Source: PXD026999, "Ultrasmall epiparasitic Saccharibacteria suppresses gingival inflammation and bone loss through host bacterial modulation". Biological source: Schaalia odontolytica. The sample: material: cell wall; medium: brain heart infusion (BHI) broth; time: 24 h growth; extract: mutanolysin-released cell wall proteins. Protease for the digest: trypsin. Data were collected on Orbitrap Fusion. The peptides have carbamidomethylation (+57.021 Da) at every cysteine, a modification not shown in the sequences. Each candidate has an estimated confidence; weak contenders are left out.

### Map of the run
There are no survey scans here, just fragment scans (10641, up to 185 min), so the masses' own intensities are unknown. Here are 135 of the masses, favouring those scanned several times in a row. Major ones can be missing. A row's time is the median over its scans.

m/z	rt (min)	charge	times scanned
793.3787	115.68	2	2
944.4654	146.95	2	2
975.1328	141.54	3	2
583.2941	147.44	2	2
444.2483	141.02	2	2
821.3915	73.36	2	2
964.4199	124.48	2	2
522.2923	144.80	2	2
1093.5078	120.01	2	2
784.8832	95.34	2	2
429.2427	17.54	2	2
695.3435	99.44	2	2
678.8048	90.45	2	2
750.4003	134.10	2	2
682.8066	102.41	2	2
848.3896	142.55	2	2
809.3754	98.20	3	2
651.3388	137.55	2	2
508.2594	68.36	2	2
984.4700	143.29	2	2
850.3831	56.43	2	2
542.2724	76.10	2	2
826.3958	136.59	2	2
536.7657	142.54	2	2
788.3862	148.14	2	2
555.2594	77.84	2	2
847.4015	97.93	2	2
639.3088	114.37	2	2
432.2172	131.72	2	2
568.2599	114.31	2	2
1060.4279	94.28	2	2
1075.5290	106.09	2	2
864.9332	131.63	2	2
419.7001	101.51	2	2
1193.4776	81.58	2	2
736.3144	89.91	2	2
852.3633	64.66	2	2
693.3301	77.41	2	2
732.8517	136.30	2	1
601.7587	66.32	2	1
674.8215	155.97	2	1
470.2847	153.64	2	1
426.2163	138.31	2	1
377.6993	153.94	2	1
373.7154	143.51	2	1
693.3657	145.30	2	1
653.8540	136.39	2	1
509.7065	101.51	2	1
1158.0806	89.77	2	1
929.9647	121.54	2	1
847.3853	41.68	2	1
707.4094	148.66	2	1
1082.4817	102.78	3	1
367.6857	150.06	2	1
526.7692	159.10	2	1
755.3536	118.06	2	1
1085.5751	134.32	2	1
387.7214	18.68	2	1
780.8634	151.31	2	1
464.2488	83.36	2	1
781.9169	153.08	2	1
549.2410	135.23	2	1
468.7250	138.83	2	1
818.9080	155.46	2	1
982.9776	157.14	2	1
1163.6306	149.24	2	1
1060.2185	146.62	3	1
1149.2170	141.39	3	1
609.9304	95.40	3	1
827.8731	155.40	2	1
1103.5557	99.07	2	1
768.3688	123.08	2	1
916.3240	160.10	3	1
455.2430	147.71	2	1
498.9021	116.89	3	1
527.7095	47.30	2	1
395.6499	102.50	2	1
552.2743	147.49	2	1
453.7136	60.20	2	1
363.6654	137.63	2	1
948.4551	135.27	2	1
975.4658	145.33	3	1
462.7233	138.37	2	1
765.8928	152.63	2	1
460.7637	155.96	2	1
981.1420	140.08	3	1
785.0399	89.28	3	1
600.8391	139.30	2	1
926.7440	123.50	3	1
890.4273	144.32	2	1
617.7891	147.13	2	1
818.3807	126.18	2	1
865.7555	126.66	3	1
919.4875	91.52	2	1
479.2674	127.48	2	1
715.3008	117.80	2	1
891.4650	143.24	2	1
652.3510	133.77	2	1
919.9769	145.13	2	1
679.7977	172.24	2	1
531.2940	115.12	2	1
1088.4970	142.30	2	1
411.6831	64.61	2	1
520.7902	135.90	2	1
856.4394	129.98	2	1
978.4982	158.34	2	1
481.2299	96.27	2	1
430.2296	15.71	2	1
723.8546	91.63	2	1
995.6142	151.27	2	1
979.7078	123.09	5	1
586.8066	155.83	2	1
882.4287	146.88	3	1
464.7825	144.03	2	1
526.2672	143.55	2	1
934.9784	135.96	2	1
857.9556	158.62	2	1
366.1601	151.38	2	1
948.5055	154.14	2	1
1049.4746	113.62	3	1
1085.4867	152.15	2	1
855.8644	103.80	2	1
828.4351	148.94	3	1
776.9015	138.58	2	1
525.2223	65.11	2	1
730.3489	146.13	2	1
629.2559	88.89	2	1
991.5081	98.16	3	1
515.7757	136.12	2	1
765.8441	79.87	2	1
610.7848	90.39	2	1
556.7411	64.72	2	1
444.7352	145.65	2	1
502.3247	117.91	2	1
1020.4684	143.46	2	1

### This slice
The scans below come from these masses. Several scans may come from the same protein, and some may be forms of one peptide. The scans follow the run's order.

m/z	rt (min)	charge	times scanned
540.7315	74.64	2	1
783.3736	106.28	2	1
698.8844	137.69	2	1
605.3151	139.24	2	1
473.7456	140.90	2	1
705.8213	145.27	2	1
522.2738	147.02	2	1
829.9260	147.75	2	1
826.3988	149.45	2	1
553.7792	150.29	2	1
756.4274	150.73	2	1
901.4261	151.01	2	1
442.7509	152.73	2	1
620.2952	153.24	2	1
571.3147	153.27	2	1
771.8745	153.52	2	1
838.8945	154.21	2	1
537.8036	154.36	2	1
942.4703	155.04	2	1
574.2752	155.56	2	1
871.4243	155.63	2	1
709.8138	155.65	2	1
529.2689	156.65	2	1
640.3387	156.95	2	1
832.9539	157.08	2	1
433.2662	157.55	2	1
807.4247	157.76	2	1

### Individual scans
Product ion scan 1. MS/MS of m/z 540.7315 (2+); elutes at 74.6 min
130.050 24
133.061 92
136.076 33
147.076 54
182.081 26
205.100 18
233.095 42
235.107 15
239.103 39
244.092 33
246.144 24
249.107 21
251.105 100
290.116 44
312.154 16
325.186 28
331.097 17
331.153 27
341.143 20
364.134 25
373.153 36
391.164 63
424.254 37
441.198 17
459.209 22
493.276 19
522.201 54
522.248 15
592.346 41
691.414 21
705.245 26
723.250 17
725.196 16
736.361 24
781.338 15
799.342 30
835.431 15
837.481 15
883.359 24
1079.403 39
Proposed sequence: ESLEEQTMN
Est. probability: 70%
Other contenders: anything else 30%
Fragment annotation: 133.061 [y1]; 459.209 [b4]; 312.154 [b3-H2O]; 441.198 [b4-H2O]; 799.342 [b7-H2O]

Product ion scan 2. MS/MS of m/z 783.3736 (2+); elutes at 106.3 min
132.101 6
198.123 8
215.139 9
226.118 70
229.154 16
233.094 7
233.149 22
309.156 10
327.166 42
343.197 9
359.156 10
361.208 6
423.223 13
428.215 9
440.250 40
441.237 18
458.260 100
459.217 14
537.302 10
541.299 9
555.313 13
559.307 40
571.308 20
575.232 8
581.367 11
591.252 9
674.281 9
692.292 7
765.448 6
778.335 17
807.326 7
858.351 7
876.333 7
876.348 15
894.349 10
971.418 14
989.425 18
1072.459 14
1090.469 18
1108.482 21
Proposed sequence: MTTQETDSITPQTL
Est. probability: 99%
Other contenders: none close
Fragment annotation: 132.101 [y1]; 233.149 [y2]; 361.208 [y3]; 458.260 [y4]; 559.307 [y5]; 233.094 [b2]; 692.292 [b6]; 807.326 [b7]; 894.349 [b8]; 1108.482 [b10]; 215.139 [y2-H2O]; 343.197 [y3-H2O]; 440.250 [y4-H2O]; 441.237 [y4-NH3]; 541.299 [y5-H2O]; 674.281 [b6-H2O]; 876.348 [b8-H2O]; 989.425 [b9-H2O]; 1090.469 [b10-H2O]; 198.123 [internal PQ-CO]; 226.118 [internal PQ]; 309.156 [internal TPQ-H2O]; 327.166 [internal TPQ]; 359.156 [internal TQE]; 428.215 [internal TPQT]

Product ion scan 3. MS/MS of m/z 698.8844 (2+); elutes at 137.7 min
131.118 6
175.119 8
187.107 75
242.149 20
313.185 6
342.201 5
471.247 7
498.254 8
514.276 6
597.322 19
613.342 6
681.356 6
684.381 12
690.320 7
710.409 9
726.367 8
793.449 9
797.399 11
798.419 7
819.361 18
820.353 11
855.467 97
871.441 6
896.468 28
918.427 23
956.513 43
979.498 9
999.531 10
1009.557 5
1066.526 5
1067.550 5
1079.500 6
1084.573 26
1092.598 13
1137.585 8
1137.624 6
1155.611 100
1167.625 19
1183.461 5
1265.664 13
Proposed sequence: IQAQTPQQIVDR
Est. probability: 90%
Other contenders: none close
Fragment annotation: 175.119 [y1]; 855.467 [y7]; 956.513 [y8]; 1084.573 [y9]; 1155.611 [y10]; 242.149 [b2]; 313.185 [b3]; 1067.550 [y9-NH3]; 1265.664 [y11-H2O]; 681.356 [internal PQQIVD]

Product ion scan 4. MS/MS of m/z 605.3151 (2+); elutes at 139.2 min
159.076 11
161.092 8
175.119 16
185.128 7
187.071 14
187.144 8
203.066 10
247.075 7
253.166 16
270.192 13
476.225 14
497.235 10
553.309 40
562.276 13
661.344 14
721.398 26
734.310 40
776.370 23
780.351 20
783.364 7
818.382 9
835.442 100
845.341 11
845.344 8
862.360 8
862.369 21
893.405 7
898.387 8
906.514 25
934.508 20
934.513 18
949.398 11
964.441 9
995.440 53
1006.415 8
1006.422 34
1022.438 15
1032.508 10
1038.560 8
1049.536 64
Proposed sequence: LRPGEPANVDAA
Est. probability: 99%
Other contenders: none close
Fragment annotation: 161.092 [y2]; 270.192 [b2]; 553.309 [b5]; 721.398 [b7]; 835.442 [b8]; 934.513 [b9]; 1049.536 [b10]; 253.166 [b2-NH3]; 1032.508 [b10-NH3]; 906.514 [a9]; 497.235 [internal PANVD]

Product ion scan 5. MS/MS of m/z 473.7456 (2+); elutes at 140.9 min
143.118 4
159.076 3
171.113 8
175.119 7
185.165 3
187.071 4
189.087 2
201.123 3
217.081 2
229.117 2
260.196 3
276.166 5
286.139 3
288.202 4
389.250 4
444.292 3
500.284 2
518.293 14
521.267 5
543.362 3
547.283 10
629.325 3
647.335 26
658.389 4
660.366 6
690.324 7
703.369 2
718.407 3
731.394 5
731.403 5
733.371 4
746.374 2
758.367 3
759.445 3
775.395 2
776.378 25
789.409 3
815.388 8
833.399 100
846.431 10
Proposed sequence: LGEEEITR
Est. probability: 99%
Other contenders: none close
Fragment annotation: 175.119 [y1]; 276.166 [y2]; 389.250 [y3]; 518.293 [y4]; 647.335 [y5]; 776.378 [y6]; 833.399 [y7]; 171.113 [b2]; 500.284 [y4-H2O]; 629.325 [y5-H2O]; 758.367 [y6-H2O]; 815.388 [y7-H2O]; 143.118 [a2]; 159.076 [internal GE-CO]; 187.071 [internal GE]

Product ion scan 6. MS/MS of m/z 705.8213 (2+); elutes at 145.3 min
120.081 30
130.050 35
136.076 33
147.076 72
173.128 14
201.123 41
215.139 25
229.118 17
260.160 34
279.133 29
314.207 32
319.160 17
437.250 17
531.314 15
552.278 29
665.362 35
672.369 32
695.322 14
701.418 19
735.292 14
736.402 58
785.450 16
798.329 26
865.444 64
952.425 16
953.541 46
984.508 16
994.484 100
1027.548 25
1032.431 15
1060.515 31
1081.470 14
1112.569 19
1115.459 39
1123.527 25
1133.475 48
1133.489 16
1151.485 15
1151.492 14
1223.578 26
Proposed sequence: ESLEEQTMNMAK
Est. probability: 90%
Other contenders: none close
Fragment annotation: 695.322 [y6]; 952.425 [y8]; 1081.470 [y9]; 201.123 [y2-NH3]

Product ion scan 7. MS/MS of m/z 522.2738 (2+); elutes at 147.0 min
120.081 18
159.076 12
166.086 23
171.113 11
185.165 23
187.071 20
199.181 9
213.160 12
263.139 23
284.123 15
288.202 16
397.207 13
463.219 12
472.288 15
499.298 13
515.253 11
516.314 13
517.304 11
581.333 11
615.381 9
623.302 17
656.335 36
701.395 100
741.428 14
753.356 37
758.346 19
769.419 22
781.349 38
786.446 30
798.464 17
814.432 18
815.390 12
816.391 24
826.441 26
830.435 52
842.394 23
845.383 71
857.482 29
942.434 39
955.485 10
Proposed sequence: DAAGNVIDLR
Est. probability: 90%
Other contenders: none close
Fragment annotation: 288.202 [y2]; 516.314 [y4]; 615.381 [y5]; 786.446 [y7]; 857.482 [y8]; 187.071 [b2]; 769.419 [y7-NH3]; 159.076 [a2]

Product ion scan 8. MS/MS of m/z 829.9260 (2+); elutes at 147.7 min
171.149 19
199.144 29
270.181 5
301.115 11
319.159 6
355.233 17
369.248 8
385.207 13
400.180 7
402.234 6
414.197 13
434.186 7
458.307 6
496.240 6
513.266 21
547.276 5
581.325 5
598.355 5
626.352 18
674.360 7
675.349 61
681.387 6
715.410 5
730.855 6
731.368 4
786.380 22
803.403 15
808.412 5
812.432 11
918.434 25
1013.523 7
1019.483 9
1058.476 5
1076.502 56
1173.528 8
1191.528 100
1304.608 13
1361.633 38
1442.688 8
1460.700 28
Proposed sequence: VVVGIDGTDQPSCALK
Est. probability: 99%
Other contenders: none close
Fragment annotation: 675.349 [y6]; 803.403 [y7]; 918.434 [y8]; 1019.483 [y9]; 1076.502 [y10]; 1191.528 [y11]; 1304.608 [y12]; 1361.633 [y13]; 1460.700 [y14]; 730.855 [y14++]; 199.144 [b2]; 355.233 [b4]; 786.380 [y7-NH3]; 1173.528 [y11-H2O]; 1442.688 [y14-H2O]; 171.149 [a2]; 270.181 [internal VGI]; 369.248 [internal VVGI]; 385.207 [internal VGID]

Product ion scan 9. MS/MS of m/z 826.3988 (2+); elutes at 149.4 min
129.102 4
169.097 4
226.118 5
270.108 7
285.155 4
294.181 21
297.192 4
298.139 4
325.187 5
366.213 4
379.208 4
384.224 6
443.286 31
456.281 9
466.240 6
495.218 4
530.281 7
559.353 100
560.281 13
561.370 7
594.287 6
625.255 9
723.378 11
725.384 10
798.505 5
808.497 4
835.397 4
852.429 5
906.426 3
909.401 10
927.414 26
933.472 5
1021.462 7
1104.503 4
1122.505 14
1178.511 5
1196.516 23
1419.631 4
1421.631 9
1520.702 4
Proposed sequence: GATHVSGSTEPGDPAGVL
Est. probability: 90%
Other contenders: none close
Fragment annotation: 456.281 [y5]; 725.384 [y8]; 466.240 [b5]; 927.414 [b10]; 1196.516 [b13]; 1421.631 [b16]; 1520.702 [b17]; 909.401 [b10-H2O]; 1178.511 [b13-H2O]; 226.118 [internal PAG]; 270.108 [internal PGD]; 325.187 [internal PAGV]; 495.218 [internal PGDPAG]

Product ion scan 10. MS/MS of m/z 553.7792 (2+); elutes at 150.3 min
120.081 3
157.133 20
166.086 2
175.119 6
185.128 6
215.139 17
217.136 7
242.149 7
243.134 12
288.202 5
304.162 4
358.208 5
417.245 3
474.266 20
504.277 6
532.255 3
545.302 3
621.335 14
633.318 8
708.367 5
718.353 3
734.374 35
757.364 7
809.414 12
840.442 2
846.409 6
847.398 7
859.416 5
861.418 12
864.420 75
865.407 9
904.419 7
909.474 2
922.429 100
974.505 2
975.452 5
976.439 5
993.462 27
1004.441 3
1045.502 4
Proposed sequence: AIGMTESEIR
Est. probability: 95%
Other contenders: none close
Fragment annotation: 175.119 [y1]; 288.202 [y2]; 417.245 [y3]; 504.277 [y4]; 633.318 [y5]; 734.374 [y6]; 865.407 [y7]; 922.429 [y8]; 185.128 [b2]; 242.149 [b3]; 847.398 [y7-H2O]; 904.419 [y8-H2O]; 157.133 [a2]; 215.139 [internal EI-CO]; 243.134 [internal EI]

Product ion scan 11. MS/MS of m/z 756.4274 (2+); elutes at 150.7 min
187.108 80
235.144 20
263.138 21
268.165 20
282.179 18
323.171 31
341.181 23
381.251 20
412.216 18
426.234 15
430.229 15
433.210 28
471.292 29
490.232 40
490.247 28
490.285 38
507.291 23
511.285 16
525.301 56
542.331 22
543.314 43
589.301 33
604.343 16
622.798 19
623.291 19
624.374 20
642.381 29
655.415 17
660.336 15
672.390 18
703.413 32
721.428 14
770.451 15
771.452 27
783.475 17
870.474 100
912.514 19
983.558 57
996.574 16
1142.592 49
Proposed sequence: LTAVSAVPIAVGPSVM
Est. probability: 90%
Other contenders: none close
Fragment annotation: 433.210 [y4]; 490.232 [y5]; 589.301 [y6]; 660.336 [y7]; 870.474 [y9]; 543.314 [b6]; 642.381 [b7]; 268.165 [b3-H2O]; 525.301 [b6-H2O]; 624.374 [b7-H2O]; 721.428 [b8-H2O]; 282.179 [internal PIA]; 341.181 [internal VGPS]; 381.251 [internal AVPI]

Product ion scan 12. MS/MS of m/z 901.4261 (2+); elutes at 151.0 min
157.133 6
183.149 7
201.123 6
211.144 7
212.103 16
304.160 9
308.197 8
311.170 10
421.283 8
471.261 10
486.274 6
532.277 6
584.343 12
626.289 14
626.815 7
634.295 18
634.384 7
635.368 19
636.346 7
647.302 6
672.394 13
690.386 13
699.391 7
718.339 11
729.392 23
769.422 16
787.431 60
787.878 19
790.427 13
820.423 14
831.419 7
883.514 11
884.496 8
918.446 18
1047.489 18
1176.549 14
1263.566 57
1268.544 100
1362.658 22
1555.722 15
Proposed sequence: DIPNVSEESLADLDER
Est. probability: 99%
Other contenders: none close
Fragment annotation: 304.160 [y2]; 532.277 [y4]; 647.302 [y5]; 718.339 [y6]; 831.419 [y7]; 918.446 [y8]; 1047.489 [y9]; 1176.549 [y10]; 1263.566 [y11]; 1362.658 [y12]; 1555.722 [y14-H2O]; 201.123 [a2]; 311.170 [internal PNV]

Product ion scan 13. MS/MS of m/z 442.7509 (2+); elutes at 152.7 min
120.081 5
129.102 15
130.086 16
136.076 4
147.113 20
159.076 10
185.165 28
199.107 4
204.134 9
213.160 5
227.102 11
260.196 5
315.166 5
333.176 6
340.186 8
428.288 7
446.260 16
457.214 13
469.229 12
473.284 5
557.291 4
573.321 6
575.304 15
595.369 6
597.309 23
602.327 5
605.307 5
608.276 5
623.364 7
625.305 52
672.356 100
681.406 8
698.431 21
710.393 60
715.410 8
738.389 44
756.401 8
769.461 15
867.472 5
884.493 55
Proposed sequence: DANRPALK
Est. probability: 99%
Other contenders: none close
Fragment annotation: 147.113 [y1]; 260.196 [y2]; 428.288 [y4]; 698.431 [y6]; 769.461 [y7]; 457.214 [b4]; 625.305 [b6]; 738.389 [b7]; 129.102 [y1-H2O]; 130.086 [y1-NH3]; 681.406 [y6-NH3]; 608.276 [b6-NH3]; 159.076 [a2]; 597.309 [a6]; 710.393 [a7]; 884.493 [precursor]

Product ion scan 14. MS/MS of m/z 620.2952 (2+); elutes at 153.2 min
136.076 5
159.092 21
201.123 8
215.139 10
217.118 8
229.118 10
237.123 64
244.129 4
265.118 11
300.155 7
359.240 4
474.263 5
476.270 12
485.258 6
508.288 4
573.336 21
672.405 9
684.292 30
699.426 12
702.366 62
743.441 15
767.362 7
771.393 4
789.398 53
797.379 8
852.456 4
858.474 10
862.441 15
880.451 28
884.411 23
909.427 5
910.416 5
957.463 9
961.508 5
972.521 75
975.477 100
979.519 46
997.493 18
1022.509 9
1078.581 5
Proposed sequence: TYWSPESIEK
Est. probability: 90%
Other contenders: none close
Fragment annotation: 476.270 [y4]; 702.366 [y6]; 789.398 [y7]; 975.477 [y8]; 265.118 [b2]; 771.393 [y7-H2O]; 957.463 [y8-H2O]; 237.123 [a2]; 201.123 [internal SI]; 136.076 [imm(Y)]; 159.092 [imm(W)]

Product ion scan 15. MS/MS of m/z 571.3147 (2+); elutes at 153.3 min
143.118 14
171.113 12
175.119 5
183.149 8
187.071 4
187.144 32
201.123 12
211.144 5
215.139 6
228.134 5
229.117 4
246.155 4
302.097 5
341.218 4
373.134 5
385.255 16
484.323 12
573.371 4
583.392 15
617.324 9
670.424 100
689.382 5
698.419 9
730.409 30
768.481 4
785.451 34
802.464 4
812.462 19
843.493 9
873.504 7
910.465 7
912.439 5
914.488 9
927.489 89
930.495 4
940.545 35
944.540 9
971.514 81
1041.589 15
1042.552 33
Proposed sequence: VAGEDPTLIAR
Est. probability: 99%
Other contenders: none close
Fragment annotation: 175.119 [y1]; 246.155 [y2]; 573.371 [y5]; 670.424 [y6]; 785.451 [y7]; 914.488 [y8]; 971.514 [y9]; 1042.552 [y10]; 171.113 [b2]; 228.134 [b3]; 143.118 [a2]; 187.071 [internal GE]; 187.144 [internal TL-CO]; 215.139 [internal TL]; 302.097 [internal GED]; 373.134 [internal AGED]

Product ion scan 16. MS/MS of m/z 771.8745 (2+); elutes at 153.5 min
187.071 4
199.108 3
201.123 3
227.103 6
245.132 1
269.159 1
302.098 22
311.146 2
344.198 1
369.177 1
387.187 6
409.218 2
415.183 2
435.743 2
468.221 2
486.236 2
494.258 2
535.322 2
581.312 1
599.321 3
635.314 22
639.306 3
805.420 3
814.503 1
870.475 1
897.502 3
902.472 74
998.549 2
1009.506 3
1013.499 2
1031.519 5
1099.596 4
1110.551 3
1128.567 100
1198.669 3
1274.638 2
Proposed sequence: GEDIPEPGIPESFR
Est. probability: 99%
Other contenders: none close
Fragment annotation: 409.218 [y3]; 635.314 [y5]; 805.420 [y7]; 902.472 [y8]; 1031.519 [y9]; 1128.567 [y10]; 187.071 [b2]; 302.098 [b3]; 415.183 [b4]; 1013.499 [y9-H2O]; 1110.551 [y10-H2O]; 387.187 [a4]; 199.108 [internal PE-CO]; 227.103 [internal PE]; 494.258 [internal PEPGI]

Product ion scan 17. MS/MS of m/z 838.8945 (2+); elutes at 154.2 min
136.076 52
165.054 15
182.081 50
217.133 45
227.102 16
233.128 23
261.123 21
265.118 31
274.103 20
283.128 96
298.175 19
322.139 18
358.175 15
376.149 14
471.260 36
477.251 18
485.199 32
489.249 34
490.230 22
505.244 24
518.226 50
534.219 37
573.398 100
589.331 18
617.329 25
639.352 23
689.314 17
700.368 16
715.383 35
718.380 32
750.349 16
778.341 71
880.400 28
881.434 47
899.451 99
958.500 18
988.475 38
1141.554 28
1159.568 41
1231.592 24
Proposed sequence: SGEPFPYPISVGYTY
Est. probability: 99%
Other contenders: none close
Fragment annotation: 182.081 [y1]; 283.128 [y2]; 689.314 [y6]; 899.451 [y8]; 1159.568 [y10]; 274.103 [b3]; 518.226 [b5]; 778.341 [b7]; 988.475 [b9]; 1231.592 [b12]; 265.118 [y2-H2O]; 485.199 [y4-H2O]; 881.434 [y8-H2O]; 1141.554 [y10-H2O]; 490.230 [a5]; 750.349 [a7]; 227.102 [internal EP]; 233.128 [internal PY-CO]; 261.123 [internal PY]; 298.175 [internal PIS]; 322.139 [internal GYT]; 358.175 [internal PYP]; 471.260 [internal PYPI]; 505.244 [internal PFPY]; 617.329 [internal PISVGY]; 715.383 [internal PFPYPI]; 136.076 [imm(Y)]

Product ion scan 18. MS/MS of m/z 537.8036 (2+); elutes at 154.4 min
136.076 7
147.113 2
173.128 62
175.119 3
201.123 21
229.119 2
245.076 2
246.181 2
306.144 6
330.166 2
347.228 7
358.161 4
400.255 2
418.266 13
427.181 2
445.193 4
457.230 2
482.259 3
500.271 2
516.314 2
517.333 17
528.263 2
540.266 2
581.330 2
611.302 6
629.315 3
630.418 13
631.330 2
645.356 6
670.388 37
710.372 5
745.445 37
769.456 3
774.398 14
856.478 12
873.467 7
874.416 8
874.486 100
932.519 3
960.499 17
Proposed sequence: SLEDIVATVK
Est. probability: 99%
Other contenders: none close
Fragment annotation: 147.113 [y1]; 246.181 [y2]; 347.228 [y3]; 418.266 [y4]; 517.333 [y5]; 630.418 [y6]; 745.445 [y7]; 874.486 [y8]; 201.123 [b2]; 330.166 [b3]; 445.193 [b4]; 400.255 [y4-H2O]; 856.478 [y8-H2O]; 427.181 [b4-H2O]; 540.266 [b5-H2O]; 710.372 [b7-H2O]; 173.128 [a2]; 229.119 [internal DI]; 245.076 [internal ED]; 358.161 [internal LED]; 457.230 [internal EDIV]

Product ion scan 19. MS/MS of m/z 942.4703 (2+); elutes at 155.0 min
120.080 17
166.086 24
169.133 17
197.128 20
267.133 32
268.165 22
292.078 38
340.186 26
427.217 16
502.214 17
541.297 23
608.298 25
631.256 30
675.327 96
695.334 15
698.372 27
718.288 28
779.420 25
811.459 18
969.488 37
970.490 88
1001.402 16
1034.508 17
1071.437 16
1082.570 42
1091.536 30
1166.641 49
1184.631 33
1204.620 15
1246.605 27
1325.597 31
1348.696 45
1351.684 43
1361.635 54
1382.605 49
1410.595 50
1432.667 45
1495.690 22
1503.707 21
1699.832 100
Proposed sequence: MCPIESPEGPNIGLIGSL
Est. probability: 90%
Other contenders: none close
Fragment annotation: 1166.641 [y12]; 292.078 [b2]; 502.214 [b4]; 631.256 [b5]; 718.288 [b6]; 1001.402 [b9]; 1382.605 [b13]; 1495.690 [b14]; 340.186 [internal PIE]; 427.217 [internal PIES]; 608.298 [internal PEGPNI]

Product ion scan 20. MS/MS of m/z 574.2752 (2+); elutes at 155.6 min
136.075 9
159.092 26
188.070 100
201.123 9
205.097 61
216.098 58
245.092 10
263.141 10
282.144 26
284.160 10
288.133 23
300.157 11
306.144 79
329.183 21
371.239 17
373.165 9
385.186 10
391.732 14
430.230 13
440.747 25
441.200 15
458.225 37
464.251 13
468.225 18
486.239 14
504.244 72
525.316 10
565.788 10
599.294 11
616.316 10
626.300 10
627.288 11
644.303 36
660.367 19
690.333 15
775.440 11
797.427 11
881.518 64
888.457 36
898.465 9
Proposed sequence: TNIEWPTTW
Est. probability: 99%
Other contenders: none close
Fragment annotation: 205.097 [y1]; 306.144 [y2]; 504.244 [y4]; 216.098 [b2]; 329.183 [b3]; 458.225 [b4]; 644.303 [b5]; 288.133 [y2-H2O]; 486.239 [y4-H2O]; 441.200 [b4-NH3]; 430.230 [a4]; 282.144 [internal PTT-H2O]; 300.157 [internal PTT]; 385.186 [internal WPT]; 159.092 [imm(W)]

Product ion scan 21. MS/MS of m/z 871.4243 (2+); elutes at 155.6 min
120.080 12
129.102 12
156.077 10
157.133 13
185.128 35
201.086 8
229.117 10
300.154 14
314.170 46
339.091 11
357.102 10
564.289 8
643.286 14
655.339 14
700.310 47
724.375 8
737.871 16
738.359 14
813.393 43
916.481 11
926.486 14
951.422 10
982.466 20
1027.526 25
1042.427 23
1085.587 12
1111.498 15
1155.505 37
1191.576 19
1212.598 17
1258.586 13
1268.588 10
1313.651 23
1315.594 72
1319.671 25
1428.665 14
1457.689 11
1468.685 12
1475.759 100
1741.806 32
Proposed sequence: LAELGFEEEAGGHGAIAA
Est. probability: 90%
Other contenders: none close
Fragment annotation: 724.375 [y9]; 982.466 [y11]; 1111.498 [y12]; 1258.586 [y13]; 1315.594 [y14]; 1428.665 [y15]; 185.128 [b2]; 314.170 [b3]; 1468.685 [b15]; 157.133 [a2]; 300.154 [internal ELG]; 120.080 [imm(F)]

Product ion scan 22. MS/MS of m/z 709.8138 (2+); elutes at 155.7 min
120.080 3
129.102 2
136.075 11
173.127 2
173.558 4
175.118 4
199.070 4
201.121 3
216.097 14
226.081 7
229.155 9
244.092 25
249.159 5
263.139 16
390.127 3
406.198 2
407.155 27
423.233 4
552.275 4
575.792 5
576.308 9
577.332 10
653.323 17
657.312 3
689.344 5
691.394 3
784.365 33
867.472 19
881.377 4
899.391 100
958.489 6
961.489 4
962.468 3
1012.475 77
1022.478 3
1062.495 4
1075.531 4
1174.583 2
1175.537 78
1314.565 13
Proposed sequence: NEYIDMTEFTR
Est. probability: 99%
Other contenders: none close
Fragment annotation: 175.118 [y1]; 423.233 [y3]; 552.275 [y4]; 653.323 [y5]; 784.365 [y6]; 899.391 [y7]; 1012.475 [y8]; 1175.537 [y9]; 244.092 [b2]; 407.155 [b3]; 881.377 [y7-H2O]; 226.081 [b2-H2O]; 390.127 [b3-NH3]; 216.097 [a2]; 406.198 [internal EYI]; 120.080 [imm(F)]; 136.075 [imm(Y)]

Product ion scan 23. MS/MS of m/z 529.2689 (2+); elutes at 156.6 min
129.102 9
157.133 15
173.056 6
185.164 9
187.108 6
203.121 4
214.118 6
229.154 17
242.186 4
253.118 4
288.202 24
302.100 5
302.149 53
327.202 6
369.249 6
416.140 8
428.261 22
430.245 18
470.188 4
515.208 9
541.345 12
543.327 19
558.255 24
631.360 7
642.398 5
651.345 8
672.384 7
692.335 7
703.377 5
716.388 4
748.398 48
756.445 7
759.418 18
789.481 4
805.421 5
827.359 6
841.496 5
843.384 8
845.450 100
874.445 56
Proposed sequence: DGENVIKPW
Est. probability: 99%
Other contenders: none close
Fragment annotation: 302.149 [y2]; 430.245 [y3]; 543.327 [y4]; 642.398 [y5]; 756.445 [y6]; 173.056 [b2]; 302.100 [b3]; 416.140 [b4]; 515.208 [b5]; 327.202 [internal NVI]

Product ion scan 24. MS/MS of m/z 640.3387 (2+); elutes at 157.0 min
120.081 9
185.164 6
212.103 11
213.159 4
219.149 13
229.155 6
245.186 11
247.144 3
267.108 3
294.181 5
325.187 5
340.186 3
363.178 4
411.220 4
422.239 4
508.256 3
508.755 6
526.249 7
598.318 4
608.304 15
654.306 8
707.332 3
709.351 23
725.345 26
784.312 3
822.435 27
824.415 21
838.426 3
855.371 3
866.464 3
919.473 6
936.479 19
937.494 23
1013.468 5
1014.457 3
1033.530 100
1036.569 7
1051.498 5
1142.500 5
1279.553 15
Proposed sequence: FVPNLTGEGAFK
Est. probability: 99%
Other contenders: none close
Fragment annotation: 294.181 [y2]; 422.239 [y4]; 608.304 [y6]; 709.351 [y7]; 822.435 [y8]; 936.479 [y9]; 1033.530 [y10]; 247.144 [b2]; 508.755 [y10-NH3++]; 219.149 [a2]; 212.103 [internal PN]; 325.187 [internal PNL]; 120.081 [imm(F)]

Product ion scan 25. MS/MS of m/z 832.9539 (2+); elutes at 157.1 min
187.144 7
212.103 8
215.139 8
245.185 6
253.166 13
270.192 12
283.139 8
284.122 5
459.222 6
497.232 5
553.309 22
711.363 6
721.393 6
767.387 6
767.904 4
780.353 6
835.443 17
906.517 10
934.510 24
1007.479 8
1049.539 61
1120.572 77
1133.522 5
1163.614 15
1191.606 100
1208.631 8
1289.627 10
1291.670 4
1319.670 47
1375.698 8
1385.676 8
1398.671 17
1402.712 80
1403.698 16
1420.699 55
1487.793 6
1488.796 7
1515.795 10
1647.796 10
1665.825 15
Against scan 4, this peptide measures about 455.28 Da heavier. The peaks in common include scan 4's b2, b5, b7, b8, b9 and b10.
Proposed sequence: LRPGEPANVDAAQTLL
Est. probability: 99%
Other contenders: none close
Fragment annotation: 245.185 [y2]; 270.192 [b2]; 553.309 [b5]; 721.393 [b7]; 835.443 [b8]; 934.510 [b9]; 1049.539 [b10]; 1120.572 [b11]; 1191.606 [b12]; 1319.670 [b13]; 253.166 [b2-NH3]; 1402.712 [b14-H2O]; 1403.698 [b14-NH3]; 1515.795 [b15-H2O]; 906.517 [a9]; 1163.614 [a12]; 1291.670 [a13]; 187.144 [internal TL-CO]; 215.139 [internal TL]; 283.139 [internal PAN]; 284.122 [internal PGE]; 497.232 [internal PANVD]

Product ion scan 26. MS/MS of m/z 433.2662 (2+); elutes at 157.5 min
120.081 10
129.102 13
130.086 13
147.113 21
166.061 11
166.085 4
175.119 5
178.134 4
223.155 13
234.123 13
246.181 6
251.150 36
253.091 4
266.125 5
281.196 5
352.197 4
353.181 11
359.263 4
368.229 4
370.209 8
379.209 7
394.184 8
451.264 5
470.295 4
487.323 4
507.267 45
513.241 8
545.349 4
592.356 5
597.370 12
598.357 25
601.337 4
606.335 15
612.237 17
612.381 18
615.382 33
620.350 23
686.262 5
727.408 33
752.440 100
Proposed sequence: LHQQLVK
Est. probability: 99%
Other contenders: none close
Fragment annotation: 147.113 [y1]; 246.181 [y2]; 359.263 [y3]; 487.323 [y4]; 615.382 [y5]; 752.440 [y6]; 251.150 [b2]; 379.209 [b3]; 507.267 [b4]; 620.350 [b5]; 129.102 [y1-H2O]; 130.086 [y1-NH3]; 470.295 [y4-NH3]; 598.357 [y5-NH3]; 223.155 [a2]; 592.356 [a5]; 266.125 [internal HQ]; 370.209 [internal QQL]; 394.184 [internal HQQ]

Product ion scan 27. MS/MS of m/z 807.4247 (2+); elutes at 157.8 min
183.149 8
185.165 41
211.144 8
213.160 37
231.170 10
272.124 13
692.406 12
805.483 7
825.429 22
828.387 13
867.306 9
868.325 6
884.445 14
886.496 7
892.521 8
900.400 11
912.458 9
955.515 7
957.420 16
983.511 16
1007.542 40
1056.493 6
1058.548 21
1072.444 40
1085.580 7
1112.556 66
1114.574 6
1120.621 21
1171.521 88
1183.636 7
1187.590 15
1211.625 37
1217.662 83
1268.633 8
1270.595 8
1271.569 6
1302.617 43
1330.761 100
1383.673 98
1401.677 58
Proposed sequence: VIVDEGDRVEVGDVL
Est. probability: 99%
Other contenders: none close
Fragment annotation: 231.170 [y2]; 886.496 [y8]; 1058.548 [y10]; 1187.590 [y11]; 1302.617 [y12]; 1401.677 [y13]; 213.160 [b2]; 884.445 [b8]; 983.511 [b9]; 1112.556 [b10]; 1211.625 [b11]; 1383.673 [b13]; 185.165 [a2]; 955.515 [a9]; 1183.636 [a11]; 272.124 [internal VGD]

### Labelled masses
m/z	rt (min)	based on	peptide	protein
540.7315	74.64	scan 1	ESLEEQTMN (uncertain)	fucI, if the peptide is right
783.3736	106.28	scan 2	MTTQETDSITPQTL	rpoB
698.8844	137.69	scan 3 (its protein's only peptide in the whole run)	IQAQTPQQIVDR	uvrA (rests on one peptide)
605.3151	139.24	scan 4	LRPGEPANVDAA	rpoB
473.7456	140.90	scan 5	LGEEEITR	rpoB
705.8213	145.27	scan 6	ESLEEQTMNMAK	fucI
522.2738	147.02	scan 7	DAAGNVIDLR	rpoB
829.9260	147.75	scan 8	VVVGIDGTDQPSCALK	Universal stress protein (A0A0V8RY86)
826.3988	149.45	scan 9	GATHVSGSTEPGDPAGVL	Universal stress protein (A0A0V8RY86)
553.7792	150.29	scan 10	AIGMTESEIR	rpoB
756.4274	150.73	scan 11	LTAVSAVPIAVGPSVM	Universal stress protein (A0A0V8RY86)
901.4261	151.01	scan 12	DIPNVSEESLADLDER	rpoB
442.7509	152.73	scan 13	DANRPALK	rpsI
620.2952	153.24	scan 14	TYWSPESIEK	fucI
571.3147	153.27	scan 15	VAGEDPTLIAR	rpoB
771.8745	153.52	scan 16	GEDIPEPGIPESFR	rpoB
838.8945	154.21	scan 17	SGEPFPYPISVGYTY	rpoB
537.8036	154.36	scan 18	SLEDIVATVK	rpoB
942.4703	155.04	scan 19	MCPIESPEGPNIGLIGSL	rpoB
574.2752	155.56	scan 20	TNIEWPTTW	fucI
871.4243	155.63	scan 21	LAELGFEEEAGGHGAIAA	fucI
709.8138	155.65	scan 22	NEYIDMTEFTR	fucI
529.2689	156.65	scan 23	DGENVIKPW	fucI
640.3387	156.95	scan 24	FVPNLTGEGAFK	fucI
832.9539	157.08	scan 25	LRPGEPANVDAAQTLL	rpoB
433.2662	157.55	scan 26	LHQQLVK	rpsI
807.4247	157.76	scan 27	VIVDEGDRVEVGDVL	rpoB

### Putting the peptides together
- Scans 2, 4, 5, 7, 10, 12, 15, 16, 17, 18, 19, 25 and 27: 13 peptides of DNA-directed RNA polymerase subunit beta (rpoB, A0A0V8RY46). These scans cover residues 220-229, 261-276, 312-321, 385-398, 464-481, 544-554, 669-683, 745-768, 996-1010, 1090-1103 and 1120-1129 of its 1158 residues.
- Scans 6, 14, 20, 21, 22, 23 and 24: 7 peptides of L-fucose isomerase (fucI, A0A0V8S0E9). These scans cover residues 22-33, 203-213, 277-294, 361-370, 404-412 and 491-511 of its 587 residues. Scan 1 may belong here too.
- Scans 8, 9 and 11: 3 peptides of Universal stress protein (APY09_01190, A0A0V8RY86). These scans cover residues 82-99, 157-172 and 185-200 of its 310 residues.
- Scans 13 and 26: 2 peptides of Small ribosomal subunit protein uS9 (rpsI, A0A0V8RY41). These scans cover residues 75-81 and 125-132 of its 163 residues.